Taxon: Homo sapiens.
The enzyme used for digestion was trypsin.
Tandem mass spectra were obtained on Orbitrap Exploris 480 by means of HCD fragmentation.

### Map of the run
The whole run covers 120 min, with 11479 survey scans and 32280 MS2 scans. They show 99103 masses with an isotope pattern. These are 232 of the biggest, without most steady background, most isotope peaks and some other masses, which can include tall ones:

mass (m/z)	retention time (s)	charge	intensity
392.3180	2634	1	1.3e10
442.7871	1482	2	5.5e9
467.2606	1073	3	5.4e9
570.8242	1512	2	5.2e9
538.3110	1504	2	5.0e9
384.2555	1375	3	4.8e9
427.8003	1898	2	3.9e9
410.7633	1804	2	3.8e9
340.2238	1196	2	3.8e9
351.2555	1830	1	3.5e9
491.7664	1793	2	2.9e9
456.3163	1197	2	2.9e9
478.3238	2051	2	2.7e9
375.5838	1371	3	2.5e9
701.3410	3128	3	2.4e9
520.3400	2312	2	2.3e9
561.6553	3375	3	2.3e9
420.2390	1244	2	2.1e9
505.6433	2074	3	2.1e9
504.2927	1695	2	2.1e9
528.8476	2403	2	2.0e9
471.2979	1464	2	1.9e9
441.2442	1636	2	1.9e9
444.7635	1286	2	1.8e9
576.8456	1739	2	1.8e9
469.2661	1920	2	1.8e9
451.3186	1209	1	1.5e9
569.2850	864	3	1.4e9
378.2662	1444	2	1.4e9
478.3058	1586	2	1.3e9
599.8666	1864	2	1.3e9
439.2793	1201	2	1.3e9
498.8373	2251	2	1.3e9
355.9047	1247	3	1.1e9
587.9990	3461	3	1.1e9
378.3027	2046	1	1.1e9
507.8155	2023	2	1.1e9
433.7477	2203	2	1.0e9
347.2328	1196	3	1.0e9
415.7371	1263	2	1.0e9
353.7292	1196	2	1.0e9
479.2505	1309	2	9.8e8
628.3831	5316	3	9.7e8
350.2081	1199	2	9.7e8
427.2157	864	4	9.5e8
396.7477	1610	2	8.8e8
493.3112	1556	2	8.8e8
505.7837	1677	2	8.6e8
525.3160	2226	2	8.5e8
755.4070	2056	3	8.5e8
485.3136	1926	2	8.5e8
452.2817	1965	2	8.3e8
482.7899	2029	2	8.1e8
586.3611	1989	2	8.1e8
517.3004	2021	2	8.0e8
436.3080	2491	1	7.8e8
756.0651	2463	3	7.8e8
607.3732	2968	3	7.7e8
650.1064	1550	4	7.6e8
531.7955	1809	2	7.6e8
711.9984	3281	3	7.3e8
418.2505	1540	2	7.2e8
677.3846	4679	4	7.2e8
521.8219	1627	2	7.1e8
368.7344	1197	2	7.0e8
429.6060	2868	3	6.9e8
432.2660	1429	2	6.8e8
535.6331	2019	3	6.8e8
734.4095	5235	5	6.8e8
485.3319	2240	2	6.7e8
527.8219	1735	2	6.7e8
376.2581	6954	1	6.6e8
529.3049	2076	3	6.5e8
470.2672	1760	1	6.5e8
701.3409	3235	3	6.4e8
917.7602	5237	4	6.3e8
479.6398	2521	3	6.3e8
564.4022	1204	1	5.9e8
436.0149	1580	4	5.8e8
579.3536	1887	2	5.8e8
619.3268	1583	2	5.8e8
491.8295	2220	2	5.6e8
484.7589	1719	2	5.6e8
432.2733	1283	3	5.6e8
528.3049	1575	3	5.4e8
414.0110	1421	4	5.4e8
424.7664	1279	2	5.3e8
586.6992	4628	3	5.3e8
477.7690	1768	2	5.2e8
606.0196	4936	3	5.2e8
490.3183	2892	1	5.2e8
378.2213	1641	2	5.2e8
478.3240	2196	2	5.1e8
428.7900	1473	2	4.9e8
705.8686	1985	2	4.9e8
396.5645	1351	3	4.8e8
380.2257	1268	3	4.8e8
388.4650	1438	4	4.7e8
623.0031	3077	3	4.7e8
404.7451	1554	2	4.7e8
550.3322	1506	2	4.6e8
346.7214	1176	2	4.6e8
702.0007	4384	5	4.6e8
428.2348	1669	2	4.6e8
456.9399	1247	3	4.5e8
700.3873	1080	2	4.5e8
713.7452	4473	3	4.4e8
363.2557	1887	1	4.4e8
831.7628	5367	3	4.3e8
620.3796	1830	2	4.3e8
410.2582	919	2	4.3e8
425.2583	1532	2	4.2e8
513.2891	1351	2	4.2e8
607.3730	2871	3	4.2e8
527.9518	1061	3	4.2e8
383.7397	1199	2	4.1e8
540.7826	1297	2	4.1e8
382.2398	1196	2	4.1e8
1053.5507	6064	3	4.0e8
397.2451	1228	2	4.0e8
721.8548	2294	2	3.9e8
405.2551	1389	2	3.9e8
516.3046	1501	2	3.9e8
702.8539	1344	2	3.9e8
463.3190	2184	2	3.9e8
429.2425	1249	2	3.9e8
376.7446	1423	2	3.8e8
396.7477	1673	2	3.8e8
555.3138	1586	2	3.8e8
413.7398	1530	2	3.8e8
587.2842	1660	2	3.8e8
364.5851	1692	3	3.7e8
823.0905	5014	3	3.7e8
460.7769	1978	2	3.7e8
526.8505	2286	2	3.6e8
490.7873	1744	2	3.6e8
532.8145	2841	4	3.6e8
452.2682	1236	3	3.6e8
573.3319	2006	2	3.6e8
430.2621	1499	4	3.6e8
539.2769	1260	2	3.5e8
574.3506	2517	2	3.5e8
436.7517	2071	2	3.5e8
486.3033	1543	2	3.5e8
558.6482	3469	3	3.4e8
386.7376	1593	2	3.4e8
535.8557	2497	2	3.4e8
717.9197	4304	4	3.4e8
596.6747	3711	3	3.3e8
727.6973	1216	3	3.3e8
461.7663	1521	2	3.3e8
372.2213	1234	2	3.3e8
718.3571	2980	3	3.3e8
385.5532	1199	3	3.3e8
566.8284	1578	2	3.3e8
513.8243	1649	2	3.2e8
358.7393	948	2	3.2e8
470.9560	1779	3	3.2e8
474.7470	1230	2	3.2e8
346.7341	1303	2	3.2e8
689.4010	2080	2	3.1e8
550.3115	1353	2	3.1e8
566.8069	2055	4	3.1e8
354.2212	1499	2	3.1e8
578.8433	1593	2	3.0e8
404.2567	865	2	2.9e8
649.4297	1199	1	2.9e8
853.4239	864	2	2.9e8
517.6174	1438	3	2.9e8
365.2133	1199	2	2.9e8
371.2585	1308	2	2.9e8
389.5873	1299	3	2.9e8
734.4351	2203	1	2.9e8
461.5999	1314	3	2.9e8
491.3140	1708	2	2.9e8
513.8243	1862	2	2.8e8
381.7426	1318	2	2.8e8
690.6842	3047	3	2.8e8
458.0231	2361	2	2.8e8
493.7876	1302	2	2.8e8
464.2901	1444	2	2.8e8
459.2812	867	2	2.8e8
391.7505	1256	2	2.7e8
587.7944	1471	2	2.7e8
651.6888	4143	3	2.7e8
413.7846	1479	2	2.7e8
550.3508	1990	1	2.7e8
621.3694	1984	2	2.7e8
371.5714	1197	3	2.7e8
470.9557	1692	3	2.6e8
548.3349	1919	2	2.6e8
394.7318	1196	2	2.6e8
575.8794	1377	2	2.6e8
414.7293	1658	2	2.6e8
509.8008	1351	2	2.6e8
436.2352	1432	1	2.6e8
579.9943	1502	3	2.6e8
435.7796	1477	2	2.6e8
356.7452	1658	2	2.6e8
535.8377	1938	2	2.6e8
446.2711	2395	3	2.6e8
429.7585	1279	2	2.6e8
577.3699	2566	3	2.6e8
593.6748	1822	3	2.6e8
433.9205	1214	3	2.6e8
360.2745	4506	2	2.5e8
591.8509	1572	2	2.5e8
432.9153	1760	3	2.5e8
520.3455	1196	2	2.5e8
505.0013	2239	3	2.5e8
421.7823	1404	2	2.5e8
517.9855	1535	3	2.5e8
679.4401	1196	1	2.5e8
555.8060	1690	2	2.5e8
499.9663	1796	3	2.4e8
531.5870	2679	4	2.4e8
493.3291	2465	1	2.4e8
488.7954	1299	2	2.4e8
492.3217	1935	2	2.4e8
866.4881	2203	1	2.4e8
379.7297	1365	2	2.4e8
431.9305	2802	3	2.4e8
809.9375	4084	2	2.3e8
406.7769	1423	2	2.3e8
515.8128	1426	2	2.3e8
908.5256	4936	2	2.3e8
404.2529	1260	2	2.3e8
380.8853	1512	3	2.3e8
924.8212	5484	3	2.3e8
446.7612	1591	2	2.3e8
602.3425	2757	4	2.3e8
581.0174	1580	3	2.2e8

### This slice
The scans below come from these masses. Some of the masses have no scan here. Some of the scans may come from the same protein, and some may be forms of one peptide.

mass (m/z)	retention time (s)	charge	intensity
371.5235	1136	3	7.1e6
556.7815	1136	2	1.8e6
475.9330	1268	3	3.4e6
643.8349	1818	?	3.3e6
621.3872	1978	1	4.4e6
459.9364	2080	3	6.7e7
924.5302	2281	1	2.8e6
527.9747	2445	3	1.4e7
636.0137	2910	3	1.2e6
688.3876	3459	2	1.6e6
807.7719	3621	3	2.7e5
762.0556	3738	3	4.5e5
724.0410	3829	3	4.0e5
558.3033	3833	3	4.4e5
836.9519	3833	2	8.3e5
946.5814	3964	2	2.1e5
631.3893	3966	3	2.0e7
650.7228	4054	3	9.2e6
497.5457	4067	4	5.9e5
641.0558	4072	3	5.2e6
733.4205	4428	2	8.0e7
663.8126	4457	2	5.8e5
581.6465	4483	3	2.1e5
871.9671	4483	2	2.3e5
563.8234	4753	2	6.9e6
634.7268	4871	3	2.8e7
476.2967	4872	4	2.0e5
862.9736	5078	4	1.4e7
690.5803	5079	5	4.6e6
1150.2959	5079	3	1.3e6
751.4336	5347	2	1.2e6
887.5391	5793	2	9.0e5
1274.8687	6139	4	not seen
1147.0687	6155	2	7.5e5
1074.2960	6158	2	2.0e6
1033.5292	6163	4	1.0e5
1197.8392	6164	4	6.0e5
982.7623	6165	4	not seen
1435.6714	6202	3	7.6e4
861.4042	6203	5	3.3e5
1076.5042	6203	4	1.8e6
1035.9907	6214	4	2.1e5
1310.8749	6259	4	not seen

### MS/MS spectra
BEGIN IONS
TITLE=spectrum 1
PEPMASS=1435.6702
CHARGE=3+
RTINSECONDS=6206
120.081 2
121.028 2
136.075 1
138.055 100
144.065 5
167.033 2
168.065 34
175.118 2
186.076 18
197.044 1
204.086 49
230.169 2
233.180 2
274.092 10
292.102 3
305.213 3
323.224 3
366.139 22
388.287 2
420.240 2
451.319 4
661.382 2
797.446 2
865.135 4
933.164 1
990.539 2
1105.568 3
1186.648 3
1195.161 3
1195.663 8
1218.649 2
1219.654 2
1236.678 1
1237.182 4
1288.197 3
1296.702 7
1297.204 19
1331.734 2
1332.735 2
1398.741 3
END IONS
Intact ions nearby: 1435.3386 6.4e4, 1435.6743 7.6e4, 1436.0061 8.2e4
Putative peptide: (tmtpro)-DLQSLEDILHQVEN(HexNAc4Hex5NeuAc1)K(tmtpro) isolated at M+2
How sure: 0.90
From: Fibrinogen gamma chain (FGG, P02679)
Peak assignments: 138.055 = HexNAc fragment | 144.065 = HexNAc fragment | 168.065 = HexNAc-2H2O | 186.076 = HexNAc-H2O | 204.086 = HexNAc | 274.092 = NeuAc-H2O | 292.102 = NeuAc | 305.213 = whole tag | 366.139 = HexHexNAc | 420.240 = b1 | 451.319 = y1 | 661.382 = b3 | 990.539 = b6 | 1105.568 = b7 | 1195.161 = Y0(2+) | 1195.663 = Y0(2+) isotope | 1218.649 = b8 | 1219.654 = b8 isotope | 1296.702 = Y1(2+) | 1297.204 = Y1(2+) isotope | 1331.734 = b9 | 1332.735 = b9 isotope

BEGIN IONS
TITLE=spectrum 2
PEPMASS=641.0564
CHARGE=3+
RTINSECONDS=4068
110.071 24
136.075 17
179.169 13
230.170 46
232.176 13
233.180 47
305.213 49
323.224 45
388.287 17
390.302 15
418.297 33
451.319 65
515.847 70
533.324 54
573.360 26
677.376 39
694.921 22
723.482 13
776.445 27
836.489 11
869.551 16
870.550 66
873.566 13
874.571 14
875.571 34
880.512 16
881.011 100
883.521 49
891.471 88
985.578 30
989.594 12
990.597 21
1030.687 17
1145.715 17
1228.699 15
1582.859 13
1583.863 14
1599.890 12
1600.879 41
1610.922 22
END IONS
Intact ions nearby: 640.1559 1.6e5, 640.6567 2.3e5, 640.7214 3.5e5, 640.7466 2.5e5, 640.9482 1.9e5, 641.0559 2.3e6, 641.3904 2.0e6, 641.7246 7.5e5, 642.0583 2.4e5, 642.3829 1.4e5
Putative peptide: (tmtpro)-LDGSVDFK(tmtpro)K(tmtpro)
How sure: 0.99
From: Fibrinogen gamma chain (FGG, P02679)
Peak assignments: 305.213 = whole tag | 390.302 = a1 | 418.297 = b1 | 451.319 = y1 | 515.847 = y3(2+) | 533.324 = b2 | 573.360 = y4(2+) | 677.376 = b4 | 694.921 = y7(2+) | 776.445 = b5 | 891.471 = b6 | 1030.687 = y3 | 1145.715 = y4

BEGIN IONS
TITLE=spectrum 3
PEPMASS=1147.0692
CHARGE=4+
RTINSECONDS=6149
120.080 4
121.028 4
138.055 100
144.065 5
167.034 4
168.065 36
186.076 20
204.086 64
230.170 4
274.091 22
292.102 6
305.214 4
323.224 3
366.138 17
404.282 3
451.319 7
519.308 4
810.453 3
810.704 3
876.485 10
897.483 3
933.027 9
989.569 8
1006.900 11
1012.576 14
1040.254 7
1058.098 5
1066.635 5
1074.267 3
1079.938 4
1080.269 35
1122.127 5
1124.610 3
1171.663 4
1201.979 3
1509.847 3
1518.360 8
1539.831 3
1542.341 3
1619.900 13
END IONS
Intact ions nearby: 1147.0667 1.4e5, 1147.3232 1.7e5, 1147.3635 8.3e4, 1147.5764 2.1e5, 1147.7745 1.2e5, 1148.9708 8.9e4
Putative peptide: (tmtpro)-VDK(tmtpro)DLQSLEDILHQVEN(HexNAc3Hex4NeuAc1)K(tmtpro) isolated at M+1
How sure: 0.90
From: Fibrinogen gamma chain (FGG, P02679)
Peak assignments: 138.055 = HexNAc fragment | 144.065 = HexNAc fragment | 168.065 = HexNAc-2H2O | 186.076 = HexNAc-H2O | 204.086 = HexNAc | 274.091 = NeuAc-H2O | 292.102 = NeuAc | 305.214 = whole tag | 366.138 = HexHexNAc | 404.282 = b1 | 451.319 = y1 | 519.308 = b2 | 810.453 = b9-17(2+) | 876.485 = b10(2+) | 933.027 = b11(2+) | 989.569 = b12(2+) | 1012.576 = Y0(3+) | 1058.098 = b13(2+) | 1066.635 = b4 | 1080.269 = Y1(3+) | 1122.127 = b14(2+) | 1171.663 = y7 | 1201.979 = Y3(3+) | 1518.360 = Y0(2+) | 1619.900 = b9-17

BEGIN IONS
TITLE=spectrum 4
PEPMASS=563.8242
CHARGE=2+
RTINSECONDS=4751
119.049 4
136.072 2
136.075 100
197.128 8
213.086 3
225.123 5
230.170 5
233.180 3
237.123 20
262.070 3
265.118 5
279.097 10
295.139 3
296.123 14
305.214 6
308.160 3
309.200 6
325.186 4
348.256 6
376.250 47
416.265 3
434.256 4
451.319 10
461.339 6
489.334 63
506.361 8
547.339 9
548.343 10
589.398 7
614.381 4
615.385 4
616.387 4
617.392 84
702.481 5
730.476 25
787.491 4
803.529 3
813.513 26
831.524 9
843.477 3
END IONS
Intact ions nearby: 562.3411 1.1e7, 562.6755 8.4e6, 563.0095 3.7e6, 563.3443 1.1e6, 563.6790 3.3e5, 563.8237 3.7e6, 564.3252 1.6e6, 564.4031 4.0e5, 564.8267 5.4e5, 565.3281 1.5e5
Putative peptide: (tmtpro)-AIQLTYN
How sure: 0.95
From: Fibrinogen gamma chain (FGG, P02679)
Peak assignments: 136.075 = imm. Y | 237.123 = int(TY-28) | 265.118 = int(TY) | 279.097 = y2-17 | 296.123 = y2 | 305.214 = whole tag | 348.256 = a1 | 376.250 = b1 | 461.339 = a2 | 489.334 = b2 | 589.398 = a3 | 617.392 = b3 | 702.481 = a4 | 730.476 = b4 | 803.529 = a5 | 813.513 = b5-18 | 831.524 = b5

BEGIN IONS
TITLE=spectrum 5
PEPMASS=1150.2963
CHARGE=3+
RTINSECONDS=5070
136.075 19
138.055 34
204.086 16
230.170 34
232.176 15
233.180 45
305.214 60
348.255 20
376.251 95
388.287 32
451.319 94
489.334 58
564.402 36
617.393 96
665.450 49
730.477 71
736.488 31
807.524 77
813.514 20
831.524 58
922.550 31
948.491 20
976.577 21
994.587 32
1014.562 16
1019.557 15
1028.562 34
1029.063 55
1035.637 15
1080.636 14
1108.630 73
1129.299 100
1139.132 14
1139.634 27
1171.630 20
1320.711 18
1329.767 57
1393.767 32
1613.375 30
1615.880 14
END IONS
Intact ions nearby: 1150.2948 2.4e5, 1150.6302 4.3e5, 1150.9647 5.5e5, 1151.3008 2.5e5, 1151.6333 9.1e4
Against scan 4, this peptide measures about 2322.23 Da heavier. Recurring here: that scan's b1, b2, b3, b4 and b5.
Putative peptide: (tmtpro)-AIQLTYNPDESSK(tmtpro)PNM(ox)IDAATLK(tmtpro)
How sure: 0.99
From: Fibrinogen gamma chain (FGG, P02679)
Peak assignments: 136.075 = imm. Y | 305.214 = whole tag | 348.255 = a1 | 376.251 = b1 | 451.319 = y1 | 489.334 = b2 | 564.402 = y2 | 617.393 = b3 | 665.450 = y3 | 730.477 = b4 | 736.488 = y4 | 807.524 = y5 | 813.514 = b5-18 | 831.524 = b5 | 922.550 = y6 | 948.491 = int(PDESSK(tmtpro)) | 976.577 = b6-18 | 994.587 = b6 | 1019.557 = b13-18(2+) | 1028.562 = b13(2+) | 1029.063 = b13(2+) isotope | 1035.637 = y7 | 1080.636 = a7 | 1108.630 = b7 | 1320.711 = b9 | 1329.767 = y10-64 | 1393.767 = y10

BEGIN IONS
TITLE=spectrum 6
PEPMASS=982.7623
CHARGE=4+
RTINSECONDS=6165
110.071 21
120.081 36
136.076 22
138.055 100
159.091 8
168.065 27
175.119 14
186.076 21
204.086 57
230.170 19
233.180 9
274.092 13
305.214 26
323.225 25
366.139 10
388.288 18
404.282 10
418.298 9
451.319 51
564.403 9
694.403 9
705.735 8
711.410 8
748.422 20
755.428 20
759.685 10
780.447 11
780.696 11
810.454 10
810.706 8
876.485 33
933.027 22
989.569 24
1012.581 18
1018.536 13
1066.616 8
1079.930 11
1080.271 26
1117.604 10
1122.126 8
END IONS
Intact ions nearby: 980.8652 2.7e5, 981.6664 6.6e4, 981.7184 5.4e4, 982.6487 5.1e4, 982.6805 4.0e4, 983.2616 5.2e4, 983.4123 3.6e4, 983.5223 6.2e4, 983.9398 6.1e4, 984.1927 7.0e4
Putative peptide: (tmtpro)-VDK(tmtpro)DLQSLEDILHQVEN(HexNAc2Hex3)K(tmtpro)
How sure: 0.90
From: Fibrinogen gamma chain (FGG, P02679)
Peak assignments: 110.071 = imm. H | 138.055 = HexNAc fragment | 168.065 = HexNAc-2H2O | 186.076 = HexNAc-H2O | 204.086 = HexNAc | 305.214 = whole tag | 366.139 = HexHexNAc | 404.282 = b1 | 451.319 = y1 | 694.403 = y3 | 705.735 = b13(3+) | 748.422 = b14(3+) | 759.685 = Y0(4+) | 810.454 = b9-17(2+) | 876.485 = b10(2+) | 933.027 = b11(2+) | 989.569 = b12(2+) | 1012.581 = Y0(3+) | 1080.271 = Y1(3+) | 1122.126 = b14(2+)

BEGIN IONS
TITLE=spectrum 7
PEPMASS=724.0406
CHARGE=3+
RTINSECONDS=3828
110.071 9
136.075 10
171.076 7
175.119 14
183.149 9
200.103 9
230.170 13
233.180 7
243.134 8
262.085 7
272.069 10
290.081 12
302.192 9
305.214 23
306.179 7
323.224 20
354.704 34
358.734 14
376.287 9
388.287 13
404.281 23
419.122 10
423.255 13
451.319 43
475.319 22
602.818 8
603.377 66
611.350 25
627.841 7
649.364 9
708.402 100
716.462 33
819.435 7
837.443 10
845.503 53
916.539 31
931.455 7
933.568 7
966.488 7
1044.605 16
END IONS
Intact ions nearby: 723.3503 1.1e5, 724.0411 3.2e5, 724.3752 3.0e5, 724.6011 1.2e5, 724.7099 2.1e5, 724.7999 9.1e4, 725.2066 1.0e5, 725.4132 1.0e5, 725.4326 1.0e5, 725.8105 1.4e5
Putative peptide: (tmtpro)-VAQLEAQC(cam)Q(deam)EPC(cam)K(tmtpro)
How sure: 0.99
From: Fibrinogen gamma chain (FGG, P02679)
Peak assignments: 200.103 = int(AQ) | 243.134 = int(LE) | 262.085 = int(C(cam)Q(deam)-28) | 290.081 = int(C(cam)Q(deam)) | 305.214 = whole tag | 306.179 = y2(2+) | 354.704 = y3(2+) | 376.287 = a1 | 404.281 = b1 | 419.122 = int(C(cam)Q(deam)E) | 451.319 = y1 | 475.319 = b2 | 603.377 = b3 | 611.350 = y2 | 708.402 = y3 | 716.462 = b4 | 819.435 = y4-18 | 837.443 = y4 | 845.503 = b5 | 916.539 = b6 | 966.488 = y5 | 1044.605 = b7

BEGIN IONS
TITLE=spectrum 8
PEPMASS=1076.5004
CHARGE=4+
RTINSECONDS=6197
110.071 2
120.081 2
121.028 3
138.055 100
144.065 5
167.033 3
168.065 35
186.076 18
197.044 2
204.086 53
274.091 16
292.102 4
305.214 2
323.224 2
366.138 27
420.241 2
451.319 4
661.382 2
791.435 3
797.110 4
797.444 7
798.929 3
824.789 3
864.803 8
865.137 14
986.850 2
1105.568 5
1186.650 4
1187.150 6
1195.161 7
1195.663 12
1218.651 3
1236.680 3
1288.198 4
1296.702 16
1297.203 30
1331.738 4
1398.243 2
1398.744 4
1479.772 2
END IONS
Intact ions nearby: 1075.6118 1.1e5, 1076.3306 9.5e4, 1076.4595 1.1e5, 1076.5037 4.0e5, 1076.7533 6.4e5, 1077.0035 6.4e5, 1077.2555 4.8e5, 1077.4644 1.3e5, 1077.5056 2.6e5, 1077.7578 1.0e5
Putative peptide: (tmtpro)-DLQSLEDILHQVENK(tmtpro), glycosylated (about 1914 Da of glycan, composition uncertain)
How sure: 0.90
From: Fibrinogen gamma chain (FGG, P02679)
Peak assignments: 110.071 = imm. H | 138.055 = HexNAc fragment | 144.065 = HexNAc fragment | 168.065 = HexNAc-2H2O | 186.076 = HexNAc-H2O | 204.086 = HexNAc | 274.091 = NeuAc-H2O | 292.102 = NeuAc | 305.214 = whole tag | 366.138 = HexHexNAc | 420.241 = b1 | 451.319 = y1 | 661.382 = b3 | 797.110 = Y0(3+) | 797.444 = Y0(3+) isotope | 798.929 = b11(2+) | 864.803 = Y1(3+) | 865.137 = Y1(3+) isotope | 1105.568 = b7 | 1195.161 = Y0(2+) | 1195.663 = Y0(2+) isotope | 1218.651 = b8 | 1296.702 = Y1(2+) | 1297.203 = Y1(2+) isotope | 1331.738 = b9 | 1398.243 = Y2(2+) | 1398.744 = Y2(2+) isotope

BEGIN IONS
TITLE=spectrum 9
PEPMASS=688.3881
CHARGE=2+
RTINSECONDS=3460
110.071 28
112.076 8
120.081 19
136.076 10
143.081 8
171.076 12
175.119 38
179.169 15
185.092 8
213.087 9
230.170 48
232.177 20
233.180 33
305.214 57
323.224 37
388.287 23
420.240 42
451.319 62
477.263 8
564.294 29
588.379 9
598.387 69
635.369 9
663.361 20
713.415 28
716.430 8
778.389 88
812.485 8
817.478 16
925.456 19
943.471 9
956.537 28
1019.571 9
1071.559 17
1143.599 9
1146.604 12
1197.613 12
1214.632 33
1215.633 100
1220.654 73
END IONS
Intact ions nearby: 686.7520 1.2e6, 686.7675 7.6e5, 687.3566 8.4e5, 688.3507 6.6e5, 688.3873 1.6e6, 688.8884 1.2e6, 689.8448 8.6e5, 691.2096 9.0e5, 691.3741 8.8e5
Putative peptide: (tmtpro)-DGSVDFK(tmtpro)
How sure: 0.99
From: Fibrinogen gamma chain (FGG, P02679)
Peak assignments: 120.081 = imm. F | 305.214 = whole tag | 420.240 = b1 | 451.319 = y1 | 477.263 = b2 | 564.294 = b3 | 598.387 = y2 | 635.369 = a4 | 663.361 = b4 | 713.415 = y3 | 778.389 = b5 | 812.485 = y4 | 925.456 = b6 | 956.537 = y6

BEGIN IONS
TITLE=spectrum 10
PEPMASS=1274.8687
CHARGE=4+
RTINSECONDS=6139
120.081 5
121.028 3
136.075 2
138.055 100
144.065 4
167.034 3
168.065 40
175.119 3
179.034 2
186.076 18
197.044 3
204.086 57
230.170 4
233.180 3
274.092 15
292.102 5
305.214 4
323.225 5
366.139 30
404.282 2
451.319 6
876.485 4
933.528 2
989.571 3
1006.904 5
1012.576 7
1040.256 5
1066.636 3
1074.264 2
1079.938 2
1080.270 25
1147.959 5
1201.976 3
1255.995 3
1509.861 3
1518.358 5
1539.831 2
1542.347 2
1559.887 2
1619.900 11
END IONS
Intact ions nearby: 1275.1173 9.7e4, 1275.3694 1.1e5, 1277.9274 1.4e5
Putative peptide: (tmtpro)-VDK(tmtpro)DLQSLEDILHQVENK(tmtpro) carrying about 2061 Da of N-glycan of unsettled composition
How sure: 0.90
From: Fibrinogen gamma chain (FGG, P02679)
Peak assignments: 138.055 = HexNAc fragment | 144.065 = HexNAc fragment | 168.065 = HexNAc-2H2O | 186.076 = HexNAc-H2O | 204.086 = HexNAc | 305.214 = whole tag | 366.139 = HexHexNAc | 404.282 = b1 | 451.319 = y1 | 876.485 = b10(2+) | 989.571 = b12(2+) | 1012.576 = Y0(3+) | 1066.636 = b4 | 1080.270 = Y1(3+) | 1147.959 = Y2(3+) | 1201.976 = Y3(3+) | 1255.995 = Y4(3+) | 1518.358 = Y0(2+) | 1619.900 = b9-17

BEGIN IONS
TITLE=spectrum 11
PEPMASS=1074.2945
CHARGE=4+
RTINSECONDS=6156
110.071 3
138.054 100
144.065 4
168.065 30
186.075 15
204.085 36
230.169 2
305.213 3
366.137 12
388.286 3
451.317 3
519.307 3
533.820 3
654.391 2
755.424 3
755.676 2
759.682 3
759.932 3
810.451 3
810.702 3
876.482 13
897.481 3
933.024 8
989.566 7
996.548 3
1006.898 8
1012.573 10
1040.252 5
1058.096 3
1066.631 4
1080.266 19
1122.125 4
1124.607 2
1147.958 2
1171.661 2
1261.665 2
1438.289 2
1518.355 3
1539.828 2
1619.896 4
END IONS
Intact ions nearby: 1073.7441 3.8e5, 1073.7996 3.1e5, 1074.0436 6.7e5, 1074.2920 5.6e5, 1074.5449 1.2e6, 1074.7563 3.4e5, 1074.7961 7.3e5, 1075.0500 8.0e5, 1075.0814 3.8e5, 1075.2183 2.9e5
Putative peptide: (tmtpro)-VDK(tmtpro)DLQSLEDILHQVEN(HexNAc3Hex4)K(tmtpro) isolated at M+1
How sure: 0.90
From: Fibrinogen gamma chain (FGG, P02679)
Peak assignments: 110.071 = imm. H | 138.054 = HexNAc fragment | 144.065 = HexNAc fragment | 168.065 = HexNAc-2H2O | 186.075 = HexNAc-H2O | 204.085 = HexNAc | 305.213 = whole tag | 366.137 = HexHexNAc | 451.317 = y1 | 519.307 = b2 | 533.820 = b4(2+) | 654.391 = b6(2+) | 759.682 = Y0(4+) | 759.932 = Y0(4+) isotope | 810.451 = b9-17(2+) | 876.482 = b10(2+) | 933.024 = b11(2+) | 989.566 = b12(2+) | 1012.573 = Y0(3+) | 1058.096 = b13(2+) | 1066.631 = b4 | 1080.266 = Y1(3+) | 1122.125 = b14(2+) | 1147.958 = Y2(3+) | 1171.661 = y7 | 1518.355 = Y0(2+) | 1619.896 = b9-17

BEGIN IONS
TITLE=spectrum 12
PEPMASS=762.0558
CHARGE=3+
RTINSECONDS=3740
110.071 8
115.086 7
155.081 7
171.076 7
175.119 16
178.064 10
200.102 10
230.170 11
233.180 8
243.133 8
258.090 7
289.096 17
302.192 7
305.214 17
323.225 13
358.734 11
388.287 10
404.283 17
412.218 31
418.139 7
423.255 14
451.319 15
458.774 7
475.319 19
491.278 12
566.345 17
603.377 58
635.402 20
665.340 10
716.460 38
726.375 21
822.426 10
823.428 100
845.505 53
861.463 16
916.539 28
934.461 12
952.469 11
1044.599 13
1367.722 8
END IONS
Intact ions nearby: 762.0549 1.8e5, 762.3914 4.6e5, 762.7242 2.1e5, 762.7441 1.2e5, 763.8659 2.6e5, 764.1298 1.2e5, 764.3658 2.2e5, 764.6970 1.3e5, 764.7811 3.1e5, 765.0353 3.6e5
Relative to scan 7, this peptide measures about 114.05 Da heavier. The peaks in common include that scan's b1, b2, b3, b4, b5, b6 and b7.
Putative peptide: (tmtpro)-VAQLEAQC(cam)QEPC(cam)K(tmtpro)D
How sure: 0.99
From: Fibrinogen gamma chain (FGG, P02679)
Peak assignments: 200.102 = int(AQ) | 243.133 = int(LE) | 258.090 = int(PC(cam)) | 289.096 = int(QC(cam)) | 305.214 = whole tag | 404.283 = b1 | 412.218 = y4(2+) | 418.139 = int(C(cam)QE) | 475.319 = b2 | 566.345 = y2 | 603.377 = b3 | 716.460 = b4 | 726.375 = y3 | 823.428 = y4 | 845.505 = b5 | 916.539 = b6 | 934.461 = y5-18 | 952.469 = y5 | 1044.599 = b7

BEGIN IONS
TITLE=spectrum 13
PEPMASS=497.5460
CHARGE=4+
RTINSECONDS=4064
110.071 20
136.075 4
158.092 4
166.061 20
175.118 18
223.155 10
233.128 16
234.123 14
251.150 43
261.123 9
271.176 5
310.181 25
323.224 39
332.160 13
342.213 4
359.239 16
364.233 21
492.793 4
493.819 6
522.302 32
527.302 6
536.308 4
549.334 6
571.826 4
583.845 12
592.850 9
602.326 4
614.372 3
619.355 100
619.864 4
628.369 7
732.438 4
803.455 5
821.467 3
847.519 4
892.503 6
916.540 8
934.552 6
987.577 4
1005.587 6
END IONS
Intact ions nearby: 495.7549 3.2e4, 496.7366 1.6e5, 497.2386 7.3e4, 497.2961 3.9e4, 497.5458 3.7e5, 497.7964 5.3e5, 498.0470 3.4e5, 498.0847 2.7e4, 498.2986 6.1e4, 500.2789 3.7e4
Putative peptide: (tmtpro)-IHLISTQSAIPYALR
How sure: 0.99
From: Fibrinogen gamma chain (FGG, P02679)
Peak assignments: 110.071 = imm. H | 136.075 = imm. Y | 158.092 = y1-17 | 175.118 = y1 | 223.155 = int(HL-28) | 233.128 = int(PY-28) | 251.150 = int(HL) | 261.123 = int(PY) | 271.176 = y2-17 | 310.181 = y5(2+) | 332.160 = int(PYA) | 342.213 = y3-17 | 359.239 = y3 | 364.233 = int(HLI) | 522.302 = y4 | 549.334 = b7(2+) | 583.845 = b8-18(2+) | 592.850 = b8(2+) | 602.326 = y5-17 | 619.355 = y5 | 628.369 = b9(2+) | 732.438 = y6

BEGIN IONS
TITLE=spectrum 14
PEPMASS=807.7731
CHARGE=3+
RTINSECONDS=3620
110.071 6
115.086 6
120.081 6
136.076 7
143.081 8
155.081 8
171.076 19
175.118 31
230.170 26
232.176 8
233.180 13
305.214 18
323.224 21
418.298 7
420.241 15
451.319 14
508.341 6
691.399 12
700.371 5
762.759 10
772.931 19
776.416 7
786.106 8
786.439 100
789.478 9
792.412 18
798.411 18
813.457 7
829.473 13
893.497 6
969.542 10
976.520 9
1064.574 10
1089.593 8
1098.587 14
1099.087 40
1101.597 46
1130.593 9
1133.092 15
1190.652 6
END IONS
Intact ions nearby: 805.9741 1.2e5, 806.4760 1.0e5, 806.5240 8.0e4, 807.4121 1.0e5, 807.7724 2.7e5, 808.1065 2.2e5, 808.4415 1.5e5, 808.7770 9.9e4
Putative peptide: (tmtpro)-DNSK(tmtpro)NTLYLQM(ox)NSLR
How sure: 0.90
From: Immunoglobulin heavy variable 3-23 (IGHV3-23, P01764) (or a close relative)
Peak assignments: 136.076 = imm. Y | 175.118 = y1 | 305.214 = whole tag | 420.241 = b1 | 691.399 = b7(2+) | 700.371 = y6-64 | 772.931 = b8(2+) | 786.439 = prec-64(3+) | 813.457 = y7-64 | 829.473 = b9(2+) | 893.497 = b10(2+) | 976.520 = y8-64 | 1190.652 = y10-64

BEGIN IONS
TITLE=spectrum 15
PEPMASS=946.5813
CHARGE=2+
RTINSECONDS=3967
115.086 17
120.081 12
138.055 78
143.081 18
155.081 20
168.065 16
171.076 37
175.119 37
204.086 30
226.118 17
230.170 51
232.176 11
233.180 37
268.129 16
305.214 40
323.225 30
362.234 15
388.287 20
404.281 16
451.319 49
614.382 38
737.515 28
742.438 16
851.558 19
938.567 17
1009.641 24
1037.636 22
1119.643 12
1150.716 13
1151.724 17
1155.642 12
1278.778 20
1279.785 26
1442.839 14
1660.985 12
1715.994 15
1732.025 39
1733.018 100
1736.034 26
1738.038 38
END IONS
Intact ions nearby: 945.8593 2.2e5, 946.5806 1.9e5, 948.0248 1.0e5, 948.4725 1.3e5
Putative peptide: (tmtpro)-K(tmtpro)NWIQYK(tmtpro)
How sure: 0.99
From: Fibrinogen gamma chain (FGG, P02679)
Peak assignments: 305.214 = whole tag | 451.319 = y1 | 614.382 = y2 | 737.515 = b1 | 742.438 = y3 | 851.558 = b2 | 1009.641 = a3 | 1037.636 = b3 | 1150.716 = b4 | 1151.724 = b4 isotope | 1155.642 = y6 | 1278.778 = b5 | 1279.785 = b5 isotope

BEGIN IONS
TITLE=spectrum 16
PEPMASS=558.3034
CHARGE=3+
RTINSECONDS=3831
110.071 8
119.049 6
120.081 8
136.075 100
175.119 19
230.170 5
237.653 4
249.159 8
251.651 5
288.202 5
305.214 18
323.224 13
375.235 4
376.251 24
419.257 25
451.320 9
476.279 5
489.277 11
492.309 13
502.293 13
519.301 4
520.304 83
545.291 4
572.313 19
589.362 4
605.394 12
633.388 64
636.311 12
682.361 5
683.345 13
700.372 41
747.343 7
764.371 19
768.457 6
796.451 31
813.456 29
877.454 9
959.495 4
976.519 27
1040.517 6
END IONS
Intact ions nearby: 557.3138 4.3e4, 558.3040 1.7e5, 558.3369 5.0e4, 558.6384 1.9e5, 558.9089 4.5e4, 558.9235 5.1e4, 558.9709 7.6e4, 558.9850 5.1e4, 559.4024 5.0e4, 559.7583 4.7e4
Putative peptide: (tmtpro)-NTLYLQM(ox)NSLR
How sure: 0.99
From: Immunoglobulin heavy variable 3-23 (IGHV3-23, P01764) (or a close relative)
Peak assignments: 136.075 = imm. Y | 175.119 = y1 | 288.202 = y2 | 305.214 = whole tag | 375.235 = y3 | 419.257 = b1 | 489.277 = y4 | 492.309 = a2 | 502.293 = b2-18 | 520.304 = b2 | 572.313 = y5-64 | 605.394 = a3 | 633.388 = b3 | 636.311 = y5 | 700.372 = y6-64 | 747.343 = y6-17 | 764.371 = y6 | 768.457 = a4 | 796.451 = b4 | 813.456 = y7-64 | 877.454 = y7 | 976.519 = y8-64 | 1040.517 = y8

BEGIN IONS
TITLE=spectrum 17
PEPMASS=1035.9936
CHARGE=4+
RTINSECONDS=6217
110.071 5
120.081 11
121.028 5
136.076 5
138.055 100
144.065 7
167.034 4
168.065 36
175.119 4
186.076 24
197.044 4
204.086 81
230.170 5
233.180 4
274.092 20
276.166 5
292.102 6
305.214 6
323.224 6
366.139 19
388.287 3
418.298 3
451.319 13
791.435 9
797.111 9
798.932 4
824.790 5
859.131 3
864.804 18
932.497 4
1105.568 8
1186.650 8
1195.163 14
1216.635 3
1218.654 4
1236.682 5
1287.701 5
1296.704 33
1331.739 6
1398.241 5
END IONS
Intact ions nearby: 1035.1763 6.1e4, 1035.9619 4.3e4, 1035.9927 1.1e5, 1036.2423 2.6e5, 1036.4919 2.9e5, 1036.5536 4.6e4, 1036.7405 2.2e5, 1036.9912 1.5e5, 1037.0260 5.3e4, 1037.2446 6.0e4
Putative peptide: (tmtpro)-DLQSLEDILHQVENK(tmtpro) plus an N-glycan near 1752 Da; its composition is open
How sure: 0.90
From: Fibrinogen gamma chain (FGG, P02679)
Peak assignments: 110.071 = imm. H | 138.055 = HexNAc fragment | 144.065 = HexNAc fragment | 168.065 = HexNAc-2H2O | 186.076 = HexNAc-H2O | 204.086 = HexNAc | 274.092 = NeuAc-H2O | 292.102 = NeuAc | 305.214 = whole tag | 366.139 = HexHexNAc | 451.319 = y1 | 797.111 = Y0(3+) | 798.932 = b11(2+) | 864.804 = Y1(3+) | 932.497 = Y2(3+) | 1105.568 = b7 | 1195.163 = Y0(2+) | 1218.654 = b8 | 1296.704 = Y1(2+) | 1331.739 = b9 | 1398.241 = Y2(2+)

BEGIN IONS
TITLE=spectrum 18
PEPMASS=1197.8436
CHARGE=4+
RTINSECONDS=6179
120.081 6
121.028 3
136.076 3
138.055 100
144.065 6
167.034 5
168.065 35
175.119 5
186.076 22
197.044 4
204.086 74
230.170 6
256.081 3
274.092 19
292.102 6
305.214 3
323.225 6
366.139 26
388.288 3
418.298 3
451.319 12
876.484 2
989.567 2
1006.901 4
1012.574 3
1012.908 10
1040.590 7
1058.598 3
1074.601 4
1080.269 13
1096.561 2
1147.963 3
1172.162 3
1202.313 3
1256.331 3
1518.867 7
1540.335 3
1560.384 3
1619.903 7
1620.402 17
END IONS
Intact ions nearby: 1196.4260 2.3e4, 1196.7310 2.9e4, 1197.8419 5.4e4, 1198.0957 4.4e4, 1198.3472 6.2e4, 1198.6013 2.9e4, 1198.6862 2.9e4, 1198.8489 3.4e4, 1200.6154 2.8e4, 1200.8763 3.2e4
Putative peptide: no reliable match

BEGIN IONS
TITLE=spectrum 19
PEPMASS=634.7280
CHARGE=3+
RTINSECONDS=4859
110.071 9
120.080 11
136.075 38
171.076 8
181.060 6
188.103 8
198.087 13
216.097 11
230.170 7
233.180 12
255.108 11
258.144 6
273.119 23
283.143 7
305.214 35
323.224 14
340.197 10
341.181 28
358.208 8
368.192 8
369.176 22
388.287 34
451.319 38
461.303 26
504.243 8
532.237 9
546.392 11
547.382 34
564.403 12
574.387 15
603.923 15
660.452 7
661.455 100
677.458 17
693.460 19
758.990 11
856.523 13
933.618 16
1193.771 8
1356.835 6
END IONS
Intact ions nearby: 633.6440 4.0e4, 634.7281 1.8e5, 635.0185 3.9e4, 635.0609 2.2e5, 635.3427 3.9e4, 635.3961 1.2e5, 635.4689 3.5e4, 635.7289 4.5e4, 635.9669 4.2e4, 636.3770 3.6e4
Putative peptide: QSGLYFIK(tmtpro)PLK(tmtpro)
How sure: 0.99
From: Fibrinogen gamma chain (FGG, P02679)
Peak assignments: 120.080 = imm. F | 136.075 = imm. Y | 188.103 = a2 | 198.087 = b2-18 | 216.097 = b2 | 255.108 = b3-18 | 258.144 = int(SGL) | 273.119 = b3 | 305.214 = whole tag | 368.192 = b4-18 | 369.176 = b4-17 | 451.319 = y1 | 532.237 = b5-17 | 546.392 = y2-18 | 547.382 = y4(2+) | 564.403 = y2 | 603.923 = y5(2+) | 661.455 = y3 | 677.458 = y6(2+) | 693.460 = int(FIK(tmtpro)) | 758.990 = y7(2+) | 856.523 = int(YFIK(tmtpro))

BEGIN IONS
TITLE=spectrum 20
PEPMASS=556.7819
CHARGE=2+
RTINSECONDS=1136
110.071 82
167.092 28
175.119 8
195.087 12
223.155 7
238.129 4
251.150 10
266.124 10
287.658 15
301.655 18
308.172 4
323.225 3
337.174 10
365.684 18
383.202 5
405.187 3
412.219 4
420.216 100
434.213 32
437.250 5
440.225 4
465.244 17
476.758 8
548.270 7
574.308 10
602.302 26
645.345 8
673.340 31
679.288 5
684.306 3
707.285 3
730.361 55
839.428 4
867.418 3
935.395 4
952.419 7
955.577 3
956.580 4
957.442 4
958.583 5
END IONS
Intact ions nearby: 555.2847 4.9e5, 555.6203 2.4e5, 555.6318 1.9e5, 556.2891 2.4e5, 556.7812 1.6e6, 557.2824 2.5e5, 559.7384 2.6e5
Putative peptide: (tmtpro)-C(cam)HAGHLN
How sure: 0.90
From: Fibrinogen gamma chain (FGG, P02679)
Peak assignments: 110.071 = imm. H | 167.092 = int(GH-28) | 195.087 = int(GH) | 223.155 = int(HL-28) | 251.150 = int(HL) | 266.124 = int(HAG) | 308.172 = int(GHL) | 365.684 = b4(2+) | 383.202 = y3 | 434.213 = b5(2+) | 437.250 = a1 | 440.225 = y4 | 465.244 = b1 | 548.270 = prec-17(2+) | 574.308 = a2 | 602.302 = b2 | 645.345 = a3 | 673.340 = b3 | 730.361 = b4 | 839.428 = a5 | 867.418 = b5

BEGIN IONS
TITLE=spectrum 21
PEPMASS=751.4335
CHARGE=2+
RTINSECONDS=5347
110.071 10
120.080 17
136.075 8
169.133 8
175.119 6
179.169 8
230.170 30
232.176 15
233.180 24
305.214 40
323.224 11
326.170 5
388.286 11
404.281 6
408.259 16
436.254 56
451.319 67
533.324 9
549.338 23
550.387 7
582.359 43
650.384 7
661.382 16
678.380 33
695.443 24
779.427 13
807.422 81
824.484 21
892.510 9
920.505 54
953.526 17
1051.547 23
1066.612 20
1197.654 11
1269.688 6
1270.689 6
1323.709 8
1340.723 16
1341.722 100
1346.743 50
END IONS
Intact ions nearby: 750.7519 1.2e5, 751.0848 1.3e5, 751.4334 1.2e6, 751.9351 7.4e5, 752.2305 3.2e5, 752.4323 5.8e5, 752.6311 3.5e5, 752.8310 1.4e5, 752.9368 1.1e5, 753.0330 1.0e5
Putative peptide: (tmtpro)-MLEEIMK(tmtpro)
How sure: 0.99
From: Fibrinogen gamma chain (FGG, P02679)
Peak assignments: 305.214 = whole tag | 408.259 = a1 | 436.254 = b1 | 451.319 = y1 | 549.338 = b2 | 582.359 = y2 | 650.384 = a3 | 678.380 = b3 | 695.443 = y3 | 779.427 = a4 | 807.422 = b4 | 824.484 = y4 | 892.510 = a5 | 920.505 = b5 | 953.526 = y5 | 1051.547 = b6 | 1066.612 = y6

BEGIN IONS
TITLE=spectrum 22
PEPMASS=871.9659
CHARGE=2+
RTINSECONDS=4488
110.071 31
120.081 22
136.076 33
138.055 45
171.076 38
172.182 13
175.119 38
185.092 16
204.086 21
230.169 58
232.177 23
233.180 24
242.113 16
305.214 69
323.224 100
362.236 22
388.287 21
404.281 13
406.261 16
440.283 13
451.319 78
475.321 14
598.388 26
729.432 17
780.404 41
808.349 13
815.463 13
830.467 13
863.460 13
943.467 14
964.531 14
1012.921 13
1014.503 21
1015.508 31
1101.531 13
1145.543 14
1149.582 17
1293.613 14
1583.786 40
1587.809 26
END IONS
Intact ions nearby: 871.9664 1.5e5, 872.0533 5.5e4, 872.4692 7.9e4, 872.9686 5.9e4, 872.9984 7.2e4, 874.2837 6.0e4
Putative peptide: (tmtpro)-TSTADYAMFK(tmtpro)
How sure: 0.99
From: Fibrinogen gamma chain (FGG, P02679)
Peak assignments: 120.081 = imm. F | 136.076 = imm. Y | 305.214 = whole tag | 406.261 = b1 | 451.319 = y1 | 598.388 = y2 | 729.432 = y3 | 780.404 = b5 | 863.460 = prec-17(2+) | 943.467 = b6 | 1014.503 = b7 | 1145.543 = b8 | 1149.582 = y7

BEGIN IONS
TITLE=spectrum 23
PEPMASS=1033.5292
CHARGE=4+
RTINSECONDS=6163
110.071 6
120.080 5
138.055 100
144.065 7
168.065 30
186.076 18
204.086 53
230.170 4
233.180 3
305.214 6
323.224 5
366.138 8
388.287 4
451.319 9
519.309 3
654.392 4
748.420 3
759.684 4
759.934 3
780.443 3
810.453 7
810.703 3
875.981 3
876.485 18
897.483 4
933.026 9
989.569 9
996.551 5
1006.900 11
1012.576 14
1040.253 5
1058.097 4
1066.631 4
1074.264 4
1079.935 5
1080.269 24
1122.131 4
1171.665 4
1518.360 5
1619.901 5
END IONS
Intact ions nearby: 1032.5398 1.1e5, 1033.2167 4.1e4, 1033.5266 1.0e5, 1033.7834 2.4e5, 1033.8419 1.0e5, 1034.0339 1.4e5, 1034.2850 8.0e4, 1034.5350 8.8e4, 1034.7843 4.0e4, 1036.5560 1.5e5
Putative peptide: (tmtpro)-VDK(tmtpro)DLQSLEDILHQVEN(HexNAc3Hex3)K(tmtpro)
How sure: 0.90
From: Fibrinogen gamma chain (FGG, P02679)
Peak assignments: 110.071 = imm. H | 138.055 = HexNAc fragment | 144.065 = HexNAc fragment | 168.065 = HexNAc-2H2O | 186.076 = HexNAc-H2O | 204.086 = HexNAc | 305.214 = whole tag | 366.138 = HexHexNAc | 451.319 = y1 | 519.309 = b2 | 654.392 = b6(2+) | 748.420 = b14(3+) | 759.684 = Y0(4+) | 759.934 = Y0(4+) isotope | 810.453 = b9-17(2+) | 876.485 = b10(2+) | 933.026 = b11(2+) | 989.569 = b12(2+) | 1012.576 = Y0(3+) | 1058.097 = b13(2+) | 1066.631 = b4 | 1080.269 = Y1(3+) | 1122.131 = b14(2+) | 1171.665 = y7 | 1518.360 = Y0(2+) | 1619.901 = b9-17

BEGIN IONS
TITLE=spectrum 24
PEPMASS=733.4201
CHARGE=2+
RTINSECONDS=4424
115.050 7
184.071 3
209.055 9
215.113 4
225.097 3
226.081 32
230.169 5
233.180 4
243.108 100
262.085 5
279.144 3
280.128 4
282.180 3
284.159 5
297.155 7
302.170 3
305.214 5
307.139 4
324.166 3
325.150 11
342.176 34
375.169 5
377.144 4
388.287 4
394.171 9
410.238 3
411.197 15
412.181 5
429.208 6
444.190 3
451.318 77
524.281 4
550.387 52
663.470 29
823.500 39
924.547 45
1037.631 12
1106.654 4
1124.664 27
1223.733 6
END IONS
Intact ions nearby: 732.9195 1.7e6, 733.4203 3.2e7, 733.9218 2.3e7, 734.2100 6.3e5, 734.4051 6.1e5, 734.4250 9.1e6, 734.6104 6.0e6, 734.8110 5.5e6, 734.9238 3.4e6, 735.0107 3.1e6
Putative peptide: unknown

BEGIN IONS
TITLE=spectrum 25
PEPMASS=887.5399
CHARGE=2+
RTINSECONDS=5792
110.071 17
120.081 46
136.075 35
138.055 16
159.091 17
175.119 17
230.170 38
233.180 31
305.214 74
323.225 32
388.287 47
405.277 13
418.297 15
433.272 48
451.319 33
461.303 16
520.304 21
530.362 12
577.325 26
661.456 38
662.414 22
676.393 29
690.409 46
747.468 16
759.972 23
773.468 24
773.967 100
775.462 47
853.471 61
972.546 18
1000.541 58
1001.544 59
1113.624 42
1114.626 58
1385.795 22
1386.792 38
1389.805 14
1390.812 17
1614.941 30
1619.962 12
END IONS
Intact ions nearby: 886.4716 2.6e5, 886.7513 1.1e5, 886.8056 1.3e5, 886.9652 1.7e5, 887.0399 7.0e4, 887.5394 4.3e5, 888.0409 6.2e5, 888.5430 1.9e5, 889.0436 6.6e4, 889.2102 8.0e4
Putative peptide: (tmtpro)-QSGLYFIK(tmtpro)PL
How sure: 0.99
From: Fibrinogen gamma chain (FGG, P02679)
Peak assignments: 120.081 = imm. F | 136.075 = imm. Y | 305.214 = whole tag | 405.277 = a1 | 433.272 = b1 | 461.303 = y5(2+) | 520.304 = b2 | 577.325 = b3 | 661.456 = y3 | 662.414 = a4 | 690.409 = b4 | 773.468 = b8(2+) | 853.471 = b5 | 972.546 = a6 | 1000.541 = b6 | 1001.544 = b6 isotope | 1113.624 = b7

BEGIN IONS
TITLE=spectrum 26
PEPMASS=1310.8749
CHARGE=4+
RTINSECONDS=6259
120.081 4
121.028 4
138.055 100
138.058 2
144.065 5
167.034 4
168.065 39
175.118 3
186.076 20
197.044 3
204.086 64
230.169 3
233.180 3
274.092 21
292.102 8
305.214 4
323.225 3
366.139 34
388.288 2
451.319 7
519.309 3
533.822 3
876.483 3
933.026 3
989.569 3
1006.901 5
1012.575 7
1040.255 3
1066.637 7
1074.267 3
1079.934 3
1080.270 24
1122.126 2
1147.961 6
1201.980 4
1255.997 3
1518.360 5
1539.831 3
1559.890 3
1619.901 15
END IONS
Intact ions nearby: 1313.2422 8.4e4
Putative peptide: (tmtpro)-VDK(tmtpro)DLQSLEDILHQVEN(HexNAc4Hex5NeuAc2)K(tmtpro)
How sure: 0.90
From: Fibrinogen gamma chain (FGG, P02679)
Peak assignments: 138.055 = HexNAc fragment | 144.065 = HexNAc fragment | 168.065 = HexNAc-2H2O | 186.076 = HexNAc-H2O | 204.086 = HexNAc | 274.092 = NeuAc-H2O | 292.102 = NeuAc | 305.214 = whole tag | 366.139 = HexHexNAc | 451.319 = y1 | 519.309 = b2 | 533.822 = b4(2+) | 876.483 = b10(2+) | 933.026 = b11(2+) | 989.569 = b12(2+) | 1012.575 = Y0(3+) | 1066.637 = b4 | 1080.270 = Y1(3+) | 1122.126 = b14(2+) | 1147.961 = Y2(3+) | 1201.980 = Y3(3+) | 1255.997 = Y4(3+) | 1518.360 = Y0(2+) | 1619.901 = b9-17

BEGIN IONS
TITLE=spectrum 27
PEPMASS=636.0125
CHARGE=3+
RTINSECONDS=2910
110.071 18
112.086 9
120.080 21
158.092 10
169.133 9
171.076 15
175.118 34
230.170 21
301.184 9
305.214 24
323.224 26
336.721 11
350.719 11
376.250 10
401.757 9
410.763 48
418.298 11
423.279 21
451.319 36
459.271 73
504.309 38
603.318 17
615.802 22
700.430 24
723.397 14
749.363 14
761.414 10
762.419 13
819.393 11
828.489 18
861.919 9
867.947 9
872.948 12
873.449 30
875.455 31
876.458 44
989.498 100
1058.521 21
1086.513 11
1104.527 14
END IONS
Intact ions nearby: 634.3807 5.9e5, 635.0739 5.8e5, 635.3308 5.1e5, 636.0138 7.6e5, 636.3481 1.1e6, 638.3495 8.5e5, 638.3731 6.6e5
Putative peptide: (tmtpro)-IVERDGLSEAAAQSR
How sure: 0.99
From: Bifunctional coenzyme A synthase (COASY, Q13057)
Peak assignments: 112.086 = imm. R-17 | 158.092 = y1-17 | 175.118 = y1 | 305.214 = whole tag | 401.757 = b4(2+) | 418.298 = b1 | 459.271 = b5(2+) | 603.318 = y6 | 723.397 = b11(2+) | 819.393 = y8 | 989.498 = y10 | 1086.513 = y11-18 | 1104.527 = y11

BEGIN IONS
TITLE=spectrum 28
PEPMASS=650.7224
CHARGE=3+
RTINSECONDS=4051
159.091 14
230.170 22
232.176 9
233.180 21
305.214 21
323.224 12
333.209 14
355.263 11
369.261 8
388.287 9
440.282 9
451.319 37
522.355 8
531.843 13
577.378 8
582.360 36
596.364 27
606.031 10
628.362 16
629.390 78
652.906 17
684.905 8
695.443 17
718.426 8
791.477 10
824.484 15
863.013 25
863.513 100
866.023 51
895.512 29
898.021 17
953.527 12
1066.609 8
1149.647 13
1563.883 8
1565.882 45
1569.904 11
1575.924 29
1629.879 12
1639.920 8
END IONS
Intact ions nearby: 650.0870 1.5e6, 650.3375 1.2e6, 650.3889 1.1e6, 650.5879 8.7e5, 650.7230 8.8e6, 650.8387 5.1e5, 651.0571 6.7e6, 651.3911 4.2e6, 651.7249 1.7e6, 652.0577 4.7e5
Compared with scan 21, the neutral mass is about 448.29 Da heavier. Shared peaks include that scan's y1, y2, y3, y4, y5 and y6.
Putative peptide: (tmtpro)-K(tmtpro)M(ox)LEEIMK(tmtpro)
How sure: 0.99
From: Fibrinogen gamma chain (FGG, P02679)
Peak assignments: 305.214 = whole tag | 369.261 = b1(2+) | 451.319 = y1 | 582.360 = y2 | 628.362 = b5(2+) | 629.390 = prec-64(3+) | 684.905 = b6(2+) | 695.443 = y3 | 824.484 = y4 | 953.527 = y5 | 1066.609 = y6 | 1149.647 = y7-64

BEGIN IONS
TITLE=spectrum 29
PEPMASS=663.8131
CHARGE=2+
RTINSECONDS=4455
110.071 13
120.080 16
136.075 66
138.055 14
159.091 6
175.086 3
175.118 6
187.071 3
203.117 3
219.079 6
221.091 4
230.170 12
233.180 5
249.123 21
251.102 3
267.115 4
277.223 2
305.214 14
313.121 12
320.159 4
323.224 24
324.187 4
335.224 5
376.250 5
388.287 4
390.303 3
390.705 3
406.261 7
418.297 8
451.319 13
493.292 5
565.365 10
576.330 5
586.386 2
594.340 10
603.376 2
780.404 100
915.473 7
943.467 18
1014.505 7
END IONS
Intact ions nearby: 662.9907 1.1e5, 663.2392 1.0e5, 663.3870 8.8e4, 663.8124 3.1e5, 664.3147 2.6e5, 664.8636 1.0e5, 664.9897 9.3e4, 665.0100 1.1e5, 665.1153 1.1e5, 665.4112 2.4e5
Compared with scan 22, the neutral mass is about 416.31 Da lighter. Recurring here: scan 22's b1, b5, b6 and b7. Shifted by that mass: scan 22's y3 to 313.121 (y2 here).
Putative peptide: (tmtpro)-TSTADYAM(ox)F
How sure: 0.99
From: Fibrinogen gamma chain (FGG, P02679)
Peak assignments: 120.080 = imm. F | 136.075 = imm. Y | 187.071 = int(AD) | 219.079 = int(AM(ox)) | 249.123 = y2-64 | 305.214 = whole tag | 313.121 = y2 | 320.159 = y3-64 | 406.261 = b1 | 493.292 = b2 | 576.330 = b3-18 | 594.340 = b3 | 780.404 = b5 | 915.473 = a6 | 943.467 = b6 | 1014.505 = b7

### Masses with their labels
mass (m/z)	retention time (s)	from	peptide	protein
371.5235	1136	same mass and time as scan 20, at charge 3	(tmtpro)-C(cam)HAGHLN	FGG
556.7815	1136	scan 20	(tmtpro)-C(cam)HAGHLN	FGG
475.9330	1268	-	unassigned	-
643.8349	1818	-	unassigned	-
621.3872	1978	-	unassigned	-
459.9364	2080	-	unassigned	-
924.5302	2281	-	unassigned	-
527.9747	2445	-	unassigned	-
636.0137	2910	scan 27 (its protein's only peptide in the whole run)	(tmtpro)-IVERDGLSEAAAQSR	COASY (rests on one peptide)
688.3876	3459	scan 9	(tmtpro)-DGSVDFK(tmtpro)	FGG
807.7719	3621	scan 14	(tmtpro)-DNSK(tmtpro)NTLYLQM(ox)NSLR	IGHV3-23 (or a close relative)
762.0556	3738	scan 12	(tmtpro)-VAQLEAQC(cam)QEPC(cam)K(tmtpro)D	FGG
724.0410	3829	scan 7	(tmtpro)-VAQLEAQC(cam)Q(deam)EPC(cam)K(tmtpro)	FGG
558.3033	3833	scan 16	(tmtpro)-NTLYLQM(ox)NSLR	IGHV3-23 (or a close relative)
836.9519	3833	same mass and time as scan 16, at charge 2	(tmtpro)-NTLYLQM(ox)NSLR	IGHV3-23 (or a close relative)
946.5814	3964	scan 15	(tmtpro)-K(tmtpro)NWIQYK(tmtpro)	FGG
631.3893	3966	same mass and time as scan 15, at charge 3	(tmtpro)-K(tmtpro)NWIQYK(tmtpro)	FGG
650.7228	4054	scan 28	(tmtpro)-K(tmtpro)M(ox)LEEIMK(tmtpro)	FGG
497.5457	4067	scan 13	(tmtpro)-IHLISTQSAIPYALR	FGG
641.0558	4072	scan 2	(tmtpro)-LDGSVDFK(tmtpro)K(tmtpro)	FGG
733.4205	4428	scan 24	unassigned	-
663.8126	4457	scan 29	(tmtpro)-TSTADYAM(ox)F	FGG
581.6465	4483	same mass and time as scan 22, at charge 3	(tmtpro)-TSTADYAMFK(tmtpro)	FGG
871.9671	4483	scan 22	(tmtpro)-TSTADYAMFK(tmtpro)	FGG
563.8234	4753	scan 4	(tmtpro)-AIQLTYN	FGG
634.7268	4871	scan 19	QSGLYFIK(tmtpro)PLK(tmtpro)	FGG
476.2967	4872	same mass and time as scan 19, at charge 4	QSGLYFIK(tmtpro)PLK(tmtpro)	FGG
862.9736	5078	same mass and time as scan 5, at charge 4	(tmtpro)-AIQLTYNPDESSK(tmtpro)PNM(ox)IDAATLK(tmtpro)	FGG
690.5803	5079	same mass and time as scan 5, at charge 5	(tmtpro)-AIQLTYNPDESSK(tmtpro)PNM(ox)IDAATLK(tmtpro)	FGG
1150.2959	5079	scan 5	(tmtpro)-AIQLTYNPDESSK(tmtpro)PNM(ox)IDAATLK(tmtpro)	FGG
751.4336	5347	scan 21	(tmtpro)-MLEEIMK(tmtpro)	FGG
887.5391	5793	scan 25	(tmtpro)-QSGLYFIK(tmtpro)PL	FGG
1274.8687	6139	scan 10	(tmtpro)-VDK(tmtpro)DLQSLEDILHQVENK(tmtpro), glycosylated (about 2061 Da of glycan, composition uncertain)	FGG
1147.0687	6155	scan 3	(tmtpro)-VDK(tmtpro)DLQSLEDILHQVEN(HexNAc3Hex4NeuAc1)K(tmtpro) isolated at M+1	FGG
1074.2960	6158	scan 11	(tmtpro)-VDK(tmtpro)DLQSLEDILHQVEN(HexNAc3Hex4)K(tmtpro) isolated at M+1	FGG
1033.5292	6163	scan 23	(tmtpro)-VDK(tmtpro)DLQSLEDILHQVEN(HexNAc3Hex3)K(tmtpro)	FGG
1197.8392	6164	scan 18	unassigned	-
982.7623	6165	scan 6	(tmtpro)-VDK(tmtpro)DLQSLEDILHQVEN(HexNAc2Hex3)K(tmtpro)	FGG
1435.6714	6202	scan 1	(tmtpro)-DLQSLEDILHQVEN(HexNAc4Hex5NeuAc1)K(tmtpro) isolated at M+2	FGG
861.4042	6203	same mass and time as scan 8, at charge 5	(tmtpro)-DLQSLEDILHQVENK(tmtpro) plus an N-glycan near 1914 Da; its composition is open	FGG
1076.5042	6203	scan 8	(tmtpro)-DLQSLEDILHQVENK(tmtpro), glycosylated (about 1914 Da of glycan, composition uncertain)	FGG
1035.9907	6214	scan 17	(tmtpro)-DLQSLEDILHQVENK(tmtpro) with an N-glycan of about 1752 Da, composition not settled	FGG
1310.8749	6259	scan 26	(tmtpro)-VDK(tmtpro)DLQSLEDILHQVEN(HexNAc4Hex5NeuAc2)K(tmtpro)	FGG

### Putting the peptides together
- Scans 1, 2, 3, 4, 5, 6, 7, 8, 9, 10, 11, 12, 13, 15, 17, 19, 20, 21, 22, 23, 25, 26, 28 and 29: 17 peptides of Fibrinogen gamma chain (FGG, P02679). These scans cover residues 62-79, 89-111, 114-121, 154-167, 189-199, 224-238, 259-273, 283-292 and 365-371 of its 453 residues.
- Scans 14 and 16: 2 peptides of Immunoglobulin heavy variable 3-23 (IGHV3-23, P01764). These scans cover residues 92-106 of its 117 residues. Each could also come from a close relative.